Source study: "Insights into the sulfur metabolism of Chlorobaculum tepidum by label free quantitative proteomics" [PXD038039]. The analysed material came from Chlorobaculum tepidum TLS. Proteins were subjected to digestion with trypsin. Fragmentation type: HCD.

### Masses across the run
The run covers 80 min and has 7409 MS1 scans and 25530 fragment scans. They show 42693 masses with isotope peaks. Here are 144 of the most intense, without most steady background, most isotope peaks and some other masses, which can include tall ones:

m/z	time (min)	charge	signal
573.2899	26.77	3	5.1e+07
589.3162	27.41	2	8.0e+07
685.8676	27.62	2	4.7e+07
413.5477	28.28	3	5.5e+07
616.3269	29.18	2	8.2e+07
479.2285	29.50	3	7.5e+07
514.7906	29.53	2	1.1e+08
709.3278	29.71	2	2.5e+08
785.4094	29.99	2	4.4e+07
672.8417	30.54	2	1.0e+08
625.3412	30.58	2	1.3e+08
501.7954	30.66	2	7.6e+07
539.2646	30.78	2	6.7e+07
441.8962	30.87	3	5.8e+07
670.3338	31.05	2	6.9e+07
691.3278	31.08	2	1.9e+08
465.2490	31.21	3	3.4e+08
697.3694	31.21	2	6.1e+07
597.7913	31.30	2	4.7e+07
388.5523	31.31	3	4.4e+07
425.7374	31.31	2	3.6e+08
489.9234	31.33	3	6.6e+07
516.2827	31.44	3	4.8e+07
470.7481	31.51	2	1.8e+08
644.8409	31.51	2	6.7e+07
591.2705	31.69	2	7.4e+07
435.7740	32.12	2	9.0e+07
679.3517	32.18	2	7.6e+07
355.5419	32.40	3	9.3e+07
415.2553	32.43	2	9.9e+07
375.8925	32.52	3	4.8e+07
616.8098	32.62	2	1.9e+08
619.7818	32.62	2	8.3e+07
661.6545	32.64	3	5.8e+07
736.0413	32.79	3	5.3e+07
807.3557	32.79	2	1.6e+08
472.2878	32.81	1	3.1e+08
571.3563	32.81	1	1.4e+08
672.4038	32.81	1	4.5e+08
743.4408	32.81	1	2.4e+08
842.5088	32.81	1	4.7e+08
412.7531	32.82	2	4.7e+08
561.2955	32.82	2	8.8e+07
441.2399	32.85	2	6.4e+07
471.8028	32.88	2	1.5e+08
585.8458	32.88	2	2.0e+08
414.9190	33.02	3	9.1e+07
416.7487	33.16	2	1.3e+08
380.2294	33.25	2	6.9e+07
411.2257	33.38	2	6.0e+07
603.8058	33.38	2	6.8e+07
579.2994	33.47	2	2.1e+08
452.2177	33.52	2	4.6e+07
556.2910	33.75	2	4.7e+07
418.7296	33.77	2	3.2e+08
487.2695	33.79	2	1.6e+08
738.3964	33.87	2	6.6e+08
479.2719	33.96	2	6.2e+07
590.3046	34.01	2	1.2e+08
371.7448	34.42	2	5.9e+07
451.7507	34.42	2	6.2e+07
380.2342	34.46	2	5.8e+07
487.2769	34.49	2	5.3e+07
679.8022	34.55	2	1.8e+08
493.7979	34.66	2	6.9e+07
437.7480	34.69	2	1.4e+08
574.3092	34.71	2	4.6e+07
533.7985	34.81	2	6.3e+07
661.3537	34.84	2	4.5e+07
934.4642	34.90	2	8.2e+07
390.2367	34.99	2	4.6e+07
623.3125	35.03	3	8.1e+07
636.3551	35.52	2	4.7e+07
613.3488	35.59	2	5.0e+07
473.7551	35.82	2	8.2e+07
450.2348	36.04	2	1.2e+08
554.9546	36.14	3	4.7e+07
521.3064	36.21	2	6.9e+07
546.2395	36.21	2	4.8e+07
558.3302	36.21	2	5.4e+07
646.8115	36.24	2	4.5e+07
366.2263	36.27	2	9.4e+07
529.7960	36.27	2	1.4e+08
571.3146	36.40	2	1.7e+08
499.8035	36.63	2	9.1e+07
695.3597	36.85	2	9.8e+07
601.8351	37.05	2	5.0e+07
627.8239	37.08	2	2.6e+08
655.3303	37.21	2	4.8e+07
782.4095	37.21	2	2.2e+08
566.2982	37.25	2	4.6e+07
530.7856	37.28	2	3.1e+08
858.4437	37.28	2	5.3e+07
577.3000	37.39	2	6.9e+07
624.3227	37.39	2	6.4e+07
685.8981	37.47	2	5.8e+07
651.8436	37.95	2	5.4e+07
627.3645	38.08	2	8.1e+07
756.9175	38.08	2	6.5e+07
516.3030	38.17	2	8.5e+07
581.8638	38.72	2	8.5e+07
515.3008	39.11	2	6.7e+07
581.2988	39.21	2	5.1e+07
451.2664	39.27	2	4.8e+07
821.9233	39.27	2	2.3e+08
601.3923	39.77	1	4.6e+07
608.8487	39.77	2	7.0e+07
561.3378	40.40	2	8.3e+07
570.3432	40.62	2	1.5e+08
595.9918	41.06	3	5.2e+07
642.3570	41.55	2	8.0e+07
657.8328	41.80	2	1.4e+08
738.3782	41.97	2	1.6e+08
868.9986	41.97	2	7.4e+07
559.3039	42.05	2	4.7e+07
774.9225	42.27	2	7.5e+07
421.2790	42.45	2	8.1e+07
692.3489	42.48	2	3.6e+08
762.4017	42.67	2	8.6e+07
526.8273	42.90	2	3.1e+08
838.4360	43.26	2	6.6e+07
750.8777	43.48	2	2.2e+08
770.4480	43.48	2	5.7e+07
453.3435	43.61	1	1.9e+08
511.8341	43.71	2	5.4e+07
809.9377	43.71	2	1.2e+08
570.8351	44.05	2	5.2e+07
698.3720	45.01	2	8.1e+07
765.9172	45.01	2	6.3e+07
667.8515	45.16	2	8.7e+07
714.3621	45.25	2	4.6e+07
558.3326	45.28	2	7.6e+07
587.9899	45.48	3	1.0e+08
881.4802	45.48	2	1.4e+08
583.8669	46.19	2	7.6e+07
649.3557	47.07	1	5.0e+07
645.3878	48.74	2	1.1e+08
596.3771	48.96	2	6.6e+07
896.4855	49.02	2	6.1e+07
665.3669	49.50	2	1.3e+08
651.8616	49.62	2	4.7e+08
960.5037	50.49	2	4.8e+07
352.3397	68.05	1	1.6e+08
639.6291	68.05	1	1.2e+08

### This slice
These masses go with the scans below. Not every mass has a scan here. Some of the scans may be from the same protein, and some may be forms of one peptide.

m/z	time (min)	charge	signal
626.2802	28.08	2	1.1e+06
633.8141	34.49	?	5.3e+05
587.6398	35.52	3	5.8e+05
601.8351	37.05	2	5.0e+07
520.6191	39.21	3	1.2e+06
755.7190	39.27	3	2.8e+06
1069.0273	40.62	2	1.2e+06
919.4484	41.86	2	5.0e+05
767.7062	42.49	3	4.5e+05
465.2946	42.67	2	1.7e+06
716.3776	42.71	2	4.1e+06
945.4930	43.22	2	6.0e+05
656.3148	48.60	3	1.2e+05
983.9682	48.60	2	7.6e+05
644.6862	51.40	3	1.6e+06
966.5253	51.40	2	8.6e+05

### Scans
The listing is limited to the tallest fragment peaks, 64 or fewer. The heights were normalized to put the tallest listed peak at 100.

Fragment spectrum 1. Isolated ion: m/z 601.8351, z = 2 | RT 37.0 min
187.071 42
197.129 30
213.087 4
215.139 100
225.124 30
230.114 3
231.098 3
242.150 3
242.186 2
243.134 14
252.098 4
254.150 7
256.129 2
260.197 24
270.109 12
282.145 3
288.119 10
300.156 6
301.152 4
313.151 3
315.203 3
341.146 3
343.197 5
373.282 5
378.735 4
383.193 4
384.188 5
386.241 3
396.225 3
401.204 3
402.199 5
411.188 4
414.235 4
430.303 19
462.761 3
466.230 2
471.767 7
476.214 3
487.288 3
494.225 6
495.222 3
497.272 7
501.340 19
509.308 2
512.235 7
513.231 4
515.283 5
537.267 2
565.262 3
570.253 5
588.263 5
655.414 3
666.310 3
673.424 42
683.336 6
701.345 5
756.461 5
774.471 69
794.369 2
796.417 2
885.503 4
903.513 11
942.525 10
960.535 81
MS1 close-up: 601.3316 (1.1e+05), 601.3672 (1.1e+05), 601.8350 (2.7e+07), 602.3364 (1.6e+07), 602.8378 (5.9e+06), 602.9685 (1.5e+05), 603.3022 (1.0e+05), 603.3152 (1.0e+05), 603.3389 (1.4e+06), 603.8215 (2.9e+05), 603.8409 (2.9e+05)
What each peak is: y2 = 260.197, y3 = 373.282, y4 = 430.303, y5 = 501.340, y7 = 673.424, y8 = 774.471, y9 = 903.513, y10 = 960.535, b2 = 243.134, b3 = 300.156, y2-H2O = 242.186, y7-H2O = 655.414, y8-H2O = 756.461, y8-H2O++ = 378.735, y9-H2O = 885.503, y10-H2O = 942.525, y10-H2O++ = 471.767, b2-H2O = 225.124, b3-H2O = 282.145, b4-H2O = 411.188, b5-H2O = 512.235, a2 = 215.139, internal-GE = 187.071, internal-ET-H2O = 213.087, internal-TAG = 230.114, internal-ET = 231.098, internal-AGI = 242.150, internal-GET-H2O = 270.109, internal-GET = 288.119, internal-ATAG = 301.152, internal-TAGI = 343.197, internal-LGET = 401.204
ID: ELGETATAGILK - confident, 99%
Protein: Bacteriochlorophyll synthase, 23 kDa subunit (bchJ, H2VFJ8)

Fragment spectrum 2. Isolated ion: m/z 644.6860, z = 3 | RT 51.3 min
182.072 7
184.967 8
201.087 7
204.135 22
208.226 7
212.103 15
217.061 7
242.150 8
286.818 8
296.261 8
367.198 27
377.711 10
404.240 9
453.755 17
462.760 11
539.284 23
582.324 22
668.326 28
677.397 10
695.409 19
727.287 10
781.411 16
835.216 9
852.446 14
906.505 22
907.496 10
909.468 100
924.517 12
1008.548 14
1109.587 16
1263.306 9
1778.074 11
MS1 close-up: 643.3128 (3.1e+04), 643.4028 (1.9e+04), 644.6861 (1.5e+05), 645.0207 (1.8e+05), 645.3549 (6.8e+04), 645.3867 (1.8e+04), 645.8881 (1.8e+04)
What each peak is: y2 = 204.135, y3 = 367.198, y5 = 539.284, y6 = 668.326, y7 = 781.411, y8 = 852.446, y9 = 909.468, y11 = 1109.587, b6 = 582.324, b7 = 695.409, b9 = 924.517, b7-H2O = 677.397, b9-H2O = 906.505, b9-NH3 = 907.496, internal-PN = 212.103, internal-IQ = 242.150
ID: IGPNSIIQTVGALETAYGK - confident, 99%
Protein: Bacteriochlorophyll synthase, 23 kDa subunit (bchJ, H2VFJ8)

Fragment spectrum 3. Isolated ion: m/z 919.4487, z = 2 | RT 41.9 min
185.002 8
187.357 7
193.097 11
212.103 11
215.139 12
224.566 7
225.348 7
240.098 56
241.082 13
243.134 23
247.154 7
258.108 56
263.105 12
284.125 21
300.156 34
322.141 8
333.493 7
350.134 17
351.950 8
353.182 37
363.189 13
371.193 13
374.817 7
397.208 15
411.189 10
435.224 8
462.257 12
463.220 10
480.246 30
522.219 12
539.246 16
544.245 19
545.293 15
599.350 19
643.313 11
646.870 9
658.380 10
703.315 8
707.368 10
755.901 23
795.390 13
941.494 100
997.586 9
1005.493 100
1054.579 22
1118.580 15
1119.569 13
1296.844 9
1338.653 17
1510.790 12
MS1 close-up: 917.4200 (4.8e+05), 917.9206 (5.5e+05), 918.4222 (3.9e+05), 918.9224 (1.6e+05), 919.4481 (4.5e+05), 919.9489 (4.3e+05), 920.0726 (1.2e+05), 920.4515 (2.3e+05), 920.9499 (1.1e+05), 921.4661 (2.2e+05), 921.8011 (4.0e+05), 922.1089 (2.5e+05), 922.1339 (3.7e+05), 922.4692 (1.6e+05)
What each peak is: y3 = 363.189, y4 = 462.257, y9 = 1005.493, y10 = 1118.580, y12 = 1338.653, b2 = 258.108, b3 = 371.193, y5-CH4SO = 545.293, y6-CH4SO = 658.380, y9-CH4SO = 941.494, y10-CH4SO = 1054.579, b2-H2O = 240.098, b2-NH3 = 241.082, b3-H2O = 353.182, b5-H2O = 539.246, internal-PGE = 284.125, internal-LEG = 300.156, internal-EGY = 350.134, internal-LPGE = 397.208, internal-LEGY = 463.220, internal-PGELM[+15.9949] = 544.245, internal-PGELM[+15.9949]V = 643.313
ID: EQLEGYLPGELM[+15.9949]VTDK - probable, 90%
Protein: Light-independent protochlorophyllide reductase subunit B (bchB, Q9F715)

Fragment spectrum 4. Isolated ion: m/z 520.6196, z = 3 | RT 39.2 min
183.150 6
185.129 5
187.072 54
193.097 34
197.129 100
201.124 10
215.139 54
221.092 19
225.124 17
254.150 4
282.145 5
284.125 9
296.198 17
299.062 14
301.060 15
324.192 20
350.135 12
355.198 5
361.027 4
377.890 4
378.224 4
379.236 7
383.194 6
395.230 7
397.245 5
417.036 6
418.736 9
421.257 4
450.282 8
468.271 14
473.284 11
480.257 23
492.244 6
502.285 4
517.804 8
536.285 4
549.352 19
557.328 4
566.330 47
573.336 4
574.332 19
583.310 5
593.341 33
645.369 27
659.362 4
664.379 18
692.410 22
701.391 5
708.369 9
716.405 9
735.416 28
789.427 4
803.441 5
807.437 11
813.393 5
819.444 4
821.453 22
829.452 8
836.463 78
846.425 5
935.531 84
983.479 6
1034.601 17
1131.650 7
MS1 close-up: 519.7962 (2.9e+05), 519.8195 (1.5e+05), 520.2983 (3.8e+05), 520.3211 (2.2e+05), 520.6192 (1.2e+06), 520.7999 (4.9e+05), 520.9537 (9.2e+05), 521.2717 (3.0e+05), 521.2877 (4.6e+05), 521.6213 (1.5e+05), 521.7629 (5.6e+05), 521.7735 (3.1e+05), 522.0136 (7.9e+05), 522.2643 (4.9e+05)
What each peak is: y3 = 450.282, y4 = 549.352, y5 = 664.379, y6 = 735.416, y7 = 836.463, y7++ = 418.736, y8 = 935.531, y8++ = 468.271, y9 = 1034.601, y9++ = 517.804, y10 = 1131.650, y10++ = 566.330, y12++ = 659.362, y7-NH3 = 819.444, y10-H2O++ = 557.328, b2-H2O = 225.124, b3-H2O = 282.145, a2 = 215.139, internal-GE = 187.072, internal-PV = 197.129, internal-VT = 201.124, internal-GEP = 284.125, internal-PVV = 296.198, internal-GEPV = 383.194, internal-PVVT = 397.245, internal-PVVTAD = 583.310
ID: EIGEPVVTADVFRK - confident, 99%
Protein: Light-independent protochlorophyllide reductase subunit B (bchB, Q9F715)

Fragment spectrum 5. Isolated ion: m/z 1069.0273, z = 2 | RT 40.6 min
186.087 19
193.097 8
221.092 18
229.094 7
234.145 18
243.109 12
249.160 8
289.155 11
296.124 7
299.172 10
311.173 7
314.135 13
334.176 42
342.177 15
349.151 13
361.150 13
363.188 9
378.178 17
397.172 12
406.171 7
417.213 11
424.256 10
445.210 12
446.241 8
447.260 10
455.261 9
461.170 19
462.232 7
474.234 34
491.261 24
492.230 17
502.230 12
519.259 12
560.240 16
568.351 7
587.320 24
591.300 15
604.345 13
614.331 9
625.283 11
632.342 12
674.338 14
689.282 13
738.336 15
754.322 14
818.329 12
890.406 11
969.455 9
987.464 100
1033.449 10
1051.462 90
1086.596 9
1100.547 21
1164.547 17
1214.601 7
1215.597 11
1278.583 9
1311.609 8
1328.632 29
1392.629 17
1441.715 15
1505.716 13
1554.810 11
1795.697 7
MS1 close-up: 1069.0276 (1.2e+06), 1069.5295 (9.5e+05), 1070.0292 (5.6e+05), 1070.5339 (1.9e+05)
What each peak is: y2 = 234.145, y3 = 363.188, y4 = 492.230, y5 = 591.300, y6 = 738.336, y9 = 1051.462, y10 = 1164.547, y11 = 1278.583, y12 = 1392.629, y13 = 1505.716, b3 = 299.172, b5 = 519.259, b6 = 632.342, b10 = 1086.596, y6-CH4SO = 674.338, y8-CH4SO = 890.406, y9-CH4SO = 987.464, y9-H2O = 1033.449, y10-CH4SO = 1100.547, y12-CH4SO = 1328.632, y13-CH4SO = 1441.715, y14-CH4SO = 1554.810, b5-NH3 = 502.230, b6-H2O = 614.331, a5 = 491.261, a6 = 604.345, internal-GQG = 243.109, internal-PSE-H2O = 296.124, internal-PSE = 314.135, internal-GYL = 334.176, internal-INN = 342.177, internal-QGY = 349.151, internal-GQGY = 406.171, internal-GYLI = 447.260, internal-LINN = 455.261, internal-PSEM[+15.9949] = 461.170, internal-QGYL = 462.232, internal-PSEM[+15.9949]V = 560.240, internal-PSEM[+15.9949]VE = 689.282
ID: IGQGYLINNLPSEM[+15.9949]VEESK - confident, 98%
Protein: Bacteriochlorophyll synthase, 23 kDa subunit (bchJ, H2VFJ8)

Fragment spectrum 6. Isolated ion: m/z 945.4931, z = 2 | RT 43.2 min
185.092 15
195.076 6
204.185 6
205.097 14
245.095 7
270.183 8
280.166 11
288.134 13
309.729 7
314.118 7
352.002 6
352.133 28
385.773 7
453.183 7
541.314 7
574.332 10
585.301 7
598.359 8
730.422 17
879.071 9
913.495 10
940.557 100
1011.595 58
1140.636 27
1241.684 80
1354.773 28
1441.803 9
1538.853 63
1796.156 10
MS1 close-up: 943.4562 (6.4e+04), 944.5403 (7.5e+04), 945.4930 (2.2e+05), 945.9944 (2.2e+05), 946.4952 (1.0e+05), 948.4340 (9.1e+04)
What each peak is: y5 = 574.332, y7 = 730.422, y9 = 940.557, y10 = 1011.595, y11 = 1140.636, y12 = 1241.684, y13 = 1354.773, y14 = 1441.803, y15 = 1538.853, b2 = 205.097, b3 = 352.133, b3-CH4SO = 288.134, b6-CH4SO = 585.301, prec-CH4SO++ = 913.495, internal-PS = 185.092, internal-M[+15.9949]P = 245.095, internal-LGV = 270.183
ID: FGM[+15.9949]PSITEAPLGVNATLR - confident, 99%
Protein: Light-independent protochlorophyllide reductase subunit B (bchB, Q9F715)

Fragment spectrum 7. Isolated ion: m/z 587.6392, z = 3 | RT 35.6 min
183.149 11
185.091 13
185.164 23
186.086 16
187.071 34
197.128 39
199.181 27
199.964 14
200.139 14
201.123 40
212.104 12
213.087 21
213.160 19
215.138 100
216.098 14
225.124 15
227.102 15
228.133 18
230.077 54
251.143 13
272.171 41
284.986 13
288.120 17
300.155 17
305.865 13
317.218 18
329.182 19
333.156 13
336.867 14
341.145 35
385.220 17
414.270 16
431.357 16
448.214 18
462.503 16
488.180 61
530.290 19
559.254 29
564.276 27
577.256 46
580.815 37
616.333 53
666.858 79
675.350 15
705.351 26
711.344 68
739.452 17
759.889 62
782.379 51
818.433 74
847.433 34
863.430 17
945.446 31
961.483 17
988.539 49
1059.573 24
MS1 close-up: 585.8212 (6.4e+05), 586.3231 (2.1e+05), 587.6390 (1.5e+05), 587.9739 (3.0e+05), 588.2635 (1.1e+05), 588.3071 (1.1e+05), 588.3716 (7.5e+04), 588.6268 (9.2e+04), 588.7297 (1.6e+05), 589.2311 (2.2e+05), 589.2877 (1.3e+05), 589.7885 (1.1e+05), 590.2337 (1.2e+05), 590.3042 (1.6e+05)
Relative to scan 1, this peptide measures about 558.24 Da heavier. Shared peaks include that scan's b3. Shifted by that mass: scan 1's y2 to 818.433 (y7 here), y4 to 988.539 (y9 here), y5 to 1059.573 (y10 here).
What each peak is: y4 = 448.214, y5 = 577.256, y6 = 705.351, y7 = 818.433, y9 = 988.539, y10 = 1059.573, y10++ = 530.290, y11++ = 580.815, y12++ = 616.333, y13++ = 666.858, y15++ = 759.889, b3 = 300.155, y4-NH3++ = 216.098, b2-H2O = 225.124, a2 = 215.138, internal-GE = 187.071, internal-GET = 288.120
ID: ELGETATAGILKESGER - confident, 99%
Protein: Bacteriochlorophyll synthase, 23 kDa subunit (bchJ, H2VFJ8)

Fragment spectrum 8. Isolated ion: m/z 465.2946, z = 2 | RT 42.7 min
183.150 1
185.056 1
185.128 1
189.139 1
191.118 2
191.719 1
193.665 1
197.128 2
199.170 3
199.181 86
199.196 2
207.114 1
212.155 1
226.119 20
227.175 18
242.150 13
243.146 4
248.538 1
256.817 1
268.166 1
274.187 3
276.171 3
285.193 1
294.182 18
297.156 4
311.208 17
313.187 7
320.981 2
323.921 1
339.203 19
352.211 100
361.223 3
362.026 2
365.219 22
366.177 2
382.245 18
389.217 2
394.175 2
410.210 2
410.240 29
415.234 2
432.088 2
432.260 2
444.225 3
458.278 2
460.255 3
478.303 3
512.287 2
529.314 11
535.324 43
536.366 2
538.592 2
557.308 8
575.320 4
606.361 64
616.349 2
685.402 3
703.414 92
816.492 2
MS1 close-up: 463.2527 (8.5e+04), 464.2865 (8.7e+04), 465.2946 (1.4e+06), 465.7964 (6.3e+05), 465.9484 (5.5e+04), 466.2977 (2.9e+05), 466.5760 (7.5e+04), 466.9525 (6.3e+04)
What each peak is: y2 = 294.182, y3 = 365.219, y4 = 478.303, y5 = 535.324, y5++ = 268.166, y6 = 606.361, y7 = 703.414, y7++ = 352.211, y8 = 816.492, b2 = 227.175, y2-H2O = 276.171, a2 = 199.181, internal-LA = 185.128, internal-PAG = 226.119, internal-AGL = 242.150, internal-AGLA = 313.187, internal-LPAG = 339.203, internal-GLAF = 389.217, internal-PAGLA = 410.240, internal-PAGLAF = 557.308
ID: LLPAGLAFK - confident, 99%
Protein: Bacteriochlorophyll synthase, 23 kDa subunit (bchJ, H2VFJ8)

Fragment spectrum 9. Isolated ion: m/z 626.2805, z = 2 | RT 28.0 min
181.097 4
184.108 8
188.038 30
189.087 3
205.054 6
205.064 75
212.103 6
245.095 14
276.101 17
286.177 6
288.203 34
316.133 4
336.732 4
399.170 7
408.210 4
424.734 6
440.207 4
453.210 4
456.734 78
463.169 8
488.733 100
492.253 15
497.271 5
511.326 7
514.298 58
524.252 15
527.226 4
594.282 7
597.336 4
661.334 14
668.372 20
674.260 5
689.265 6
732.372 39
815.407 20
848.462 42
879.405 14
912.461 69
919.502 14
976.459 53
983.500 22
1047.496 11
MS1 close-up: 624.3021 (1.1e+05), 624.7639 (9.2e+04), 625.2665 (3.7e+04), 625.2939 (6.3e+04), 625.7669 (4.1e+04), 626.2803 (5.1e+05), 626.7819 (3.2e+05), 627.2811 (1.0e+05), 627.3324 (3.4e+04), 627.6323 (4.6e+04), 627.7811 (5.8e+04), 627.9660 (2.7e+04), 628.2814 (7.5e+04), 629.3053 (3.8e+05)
What each peak is: y2 = 288.203, y4 = 514.298, y7 = 879.405, y7++ = 440.207, y8 = 976.459, y8++ = 488.733, y9 = 1047.496, y9++ = 524.252, b2 = 205.064, b3 = 276.101, y4-NH3 = 497.271, b3-CH4SO = 212.103, b7-CH4SO = 674.260, prec-CH4SO++ = 594.282, internal-M[+15.9949]AP = 316.133, internal-PM[+31.9898]AM = 463.169, internal-PM[+31.9898]AMPE = 689.265
ID: GM[+15.9949]APM[+31.9898]AMPELR - possible, 60%; or GM[+15.9949]APMAM[+31.9898]PELR - unlikely, 30%
Too few site-determining ions to place the modification firmly.
Protein: Light-independent protochlorophyllide reductase subunit B (bchB, Q9F715)

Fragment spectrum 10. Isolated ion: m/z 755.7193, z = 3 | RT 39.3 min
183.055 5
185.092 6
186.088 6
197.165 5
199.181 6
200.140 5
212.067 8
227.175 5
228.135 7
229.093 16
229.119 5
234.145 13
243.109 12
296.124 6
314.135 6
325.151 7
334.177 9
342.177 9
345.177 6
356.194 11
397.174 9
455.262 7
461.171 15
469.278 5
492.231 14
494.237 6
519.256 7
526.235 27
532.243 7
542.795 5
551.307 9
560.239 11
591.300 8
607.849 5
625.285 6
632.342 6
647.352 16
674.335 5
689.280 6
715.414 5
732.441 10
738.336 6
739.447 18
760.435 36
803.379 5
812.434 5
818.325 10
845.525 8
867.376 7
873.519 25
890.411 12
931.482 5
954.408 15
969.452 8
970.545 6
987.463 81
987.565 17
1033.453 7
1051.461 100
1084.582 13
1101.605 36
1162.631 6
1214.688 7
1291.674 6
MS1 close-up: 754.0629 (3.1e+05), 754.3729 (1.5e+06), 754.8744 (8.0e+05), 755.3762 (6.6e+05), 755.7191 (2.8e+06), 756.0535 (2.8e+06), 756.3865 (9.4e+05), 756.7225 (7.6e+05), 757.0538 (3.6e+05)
Relative to scan 5, the neutral mass is about 128.10 Da heavier. The peaks in common include that scan's y2, y4, y5, y6 and y9. Moved by the same mass: scan 5's b5 to 647.352 (b6 here), b6 to 760.435 (b7 here), b10 to 1214.688 (b11 here).
What each peak is: y2 = 234.145, y4 = 492.231, y5 = 591.300, y6 = 738.336, y7 = 867.376, y8 = 954.408, y9 = 1051.461, y9++ = 526.235, b6 = 647.352, b7 = 760.435, b8 = 873.519, b9 = 987.565, b10 = 1101.605, b10++ = 551.307, b11 = 1214.688, b11++ = 607.849, y3-H2O = 345.177, y6-CH4SO = 674.335, y7-CH4SO = 803.379, y8-CH4SO = 890.411, y9-CH4SO = 987.463, y9-H2O = 1033.453, y9-CH4SO++ = 494.237, b9-NH3 = 970.545, b10-NH3 = 1084.582, b10-NH3++ = 542.795, a7 = 732.441, a8 = 845.525, internal-PS = 185.092, internal-GQ = 186.088, internal-LI-CO = 199.181, internal-IN-CO = 200.140, internal-LI = 227.175, internal-IN = 228.135, internal-NN = 229.093, internal-VE = 229.119, internal-GQG = 243.109, internal-PSE-H2O = 296.124, internal-PSE = 314.135, internal-GYL = 334.177, internal-INN = 342.177, internal-IGQG = 356.194, internal-LINN = 455.262, internal-PSEM[+15.9949] = 461.171, internal-PSEM[+15.9949]V = 560.239, internal-PSEM[+15.9949]VE = 689.280
ID: KIGQGYLINNLPSEM[+15.9949]VEESK - confident, 99%
Protein: Bacteriochlorophyll synthase, 23 kDa subunit (bchJ, H2VFJ8)

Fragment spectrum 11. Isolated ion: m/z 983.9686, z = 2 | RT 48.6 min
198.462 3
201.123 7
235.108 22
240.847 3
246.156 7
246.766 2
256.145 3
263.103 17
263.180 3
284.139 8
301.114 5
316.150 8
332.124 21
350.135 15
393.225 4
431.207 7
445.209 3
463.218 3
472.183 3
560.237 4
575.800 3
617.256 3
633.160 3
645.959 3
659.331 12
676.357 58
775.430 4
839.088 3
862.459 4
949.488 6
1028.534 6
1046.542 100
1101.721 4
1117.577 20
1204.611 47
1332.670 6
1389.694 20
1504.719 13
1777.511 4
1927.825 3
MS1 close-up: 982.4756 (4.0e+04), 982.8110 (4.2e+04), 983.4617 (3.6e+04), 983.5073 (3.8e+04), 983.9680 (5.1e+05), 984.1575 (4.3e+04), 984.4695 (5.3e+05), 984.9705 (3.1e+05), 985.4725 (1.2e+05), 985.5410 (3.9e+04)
What each peak is: y2 = 246.156, y3 = 393.225, y5 = 676.357, y6 = 775.430, y7 = 862.459, y8 = 949.488, y9 = 1046.542, y10 = 1117.577, y11 = 1204.611, y12 = 1332.670, y13 = 1389.694, y14 = 1504.719, b2 = 263.103, b3 = 350.135, b4 = 463.218, y5-NH3 = 659.331, y9-H2O = 1028.534, b3-H2O = 332.124, b4-H2O = 445.209, b5-H2O = 560.237, b6-H2O = 617.256, a2 = 235.108, internal-SL = 201.123, internal-PW-CO = 256.145, internal-PW = 284.139, internal-DGQ = 301.114, internal-SLD = 316.150, internal-PWF = 431.207
ID: DFSLDGQSAPSSVPWFAR - confident, 99%
Protein: Light-independent protochlorophyllide reductase subunit B (bchB, Q9F715)

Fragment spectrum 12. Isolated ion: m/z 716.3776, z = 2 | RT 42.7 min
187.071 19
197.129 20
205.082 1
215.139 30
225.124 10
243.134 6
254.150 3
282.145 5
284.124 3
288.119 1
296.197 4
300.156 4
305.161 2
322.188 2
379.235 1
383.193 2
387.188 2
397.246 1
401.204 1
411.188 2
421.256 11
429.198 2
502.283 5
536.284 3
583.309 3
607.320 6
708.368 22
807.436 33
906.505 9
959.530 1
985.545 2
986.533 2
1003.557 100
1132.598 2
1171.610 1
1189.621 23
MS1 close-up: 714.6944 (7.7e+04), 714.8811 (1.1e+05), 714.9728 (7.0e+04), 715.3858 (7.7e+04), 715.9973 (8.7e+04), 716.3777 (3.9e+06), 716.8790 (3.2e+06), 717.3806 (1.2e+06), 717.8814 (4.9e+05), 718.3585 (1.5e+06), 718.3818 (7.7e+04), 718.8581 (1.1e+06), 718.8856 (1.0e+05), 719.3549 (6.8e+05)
Relative to scan 4, this peptide measures about 128.10 Da lighter. Shifted by that mass: that scan's y3 to 322.188 (y2 here), y4 to 421.256 (y3 here), y5 to 536.284 (y4 here), y6 to 607.320 (y5 here), y7 to 708.368 (y6 here).
What each peak is: y2 = 322.188, y3 = 421.256, y4 = 536.284, y5 = 607.320, y6 = 708.368, y7 = 807.436, y8 = 906.505, y9 = 1003.557, y9++ = 502.283, y10 = 1132.598, y11 = 1189.621, b2 = 243.134, b3 = 300.156, b4 = 429.198, y2-NH3 = 305.161, y9-H2O = 985.545, y9-NH3 = 986.533, y11-H2O = 1171.610, b2-H2O = 225.124, b3-H2O = 282.145, b4-H2O = 411.188, a2 = 215.139, a4 = 401.204, internal-GE = 187.071, internal-PV = 197.129, internal-GEP = 284.124, internal-TAD = 288.119, internal-PVV = 296.197, internal-GEPV = 383.193, internal-VTAD = 387.188, internal-PVVT = 397.246, internal-PVVTAD = 583.309
ID: EIGEPVVTADVFR - confident, 99%
Protein: Light-independent protochlorophyllide reductase subunit B (bchB, Q9F715)

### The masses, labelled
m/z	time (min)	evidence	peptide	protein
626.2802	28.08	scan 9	GM[+15.9949]APM[+31.9898]AMPELR (site uncertain)	bchB
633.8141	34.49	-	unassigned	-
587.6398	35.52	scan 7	ELGETATAGILKESGER	bchJ
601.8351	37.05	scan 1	ELGETATAGILK	bchJ
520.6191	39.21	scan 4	EIGEPVVTADVFRK	bchB
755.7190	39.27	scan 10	KIGQGYLINNLPSEM[+15.9949]VEESK	bchJ
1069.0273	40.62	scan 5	IGQGYLINNLPSEM[+15.9949]VEESK	bchJ
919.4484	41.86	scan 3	EQLEGYLPGELM[+15.9949]VTDK	bchB
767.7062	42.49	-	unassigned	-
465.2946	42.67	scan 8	LLPAGLAFK	bchJ
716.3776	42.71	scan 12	EIGEPVVTADVFR	bchB
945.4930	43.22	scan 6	FGM[+15.9949]PSITEAPLGVNATLR	bchB
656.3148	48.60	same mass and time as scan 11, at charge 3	DFSLDGQSAPSSVPWFAR	bchB
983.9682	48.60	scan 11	DFSLDGQSAPSSVPWFAR	bchB
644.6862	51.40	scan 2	IGPNSIIQTVGALETAYGK	bchJ
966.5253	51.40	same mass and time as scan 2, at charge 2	IGPNSIIQTVGALETAYGK	bchJ

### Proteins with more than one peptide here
- Scans 1, 2, 5, 7, 8 and 10: 6 peptides of Bacteriochlorophyll synthase, 23 kDa subunit (bchJ, H2VFJ8). These scans cover residues 8-26, 35-54, 65-81 and 101-109 of its 191 residues.
- Scans 3, 4, 6, 9, 11 and 12: 6 peptides of Light-independent protochlorophyllide reductase subunit B (bchB, Q9F715). These scans cover residues 227-244, 261-289, 341-356 and 517-530 of its 537 residues.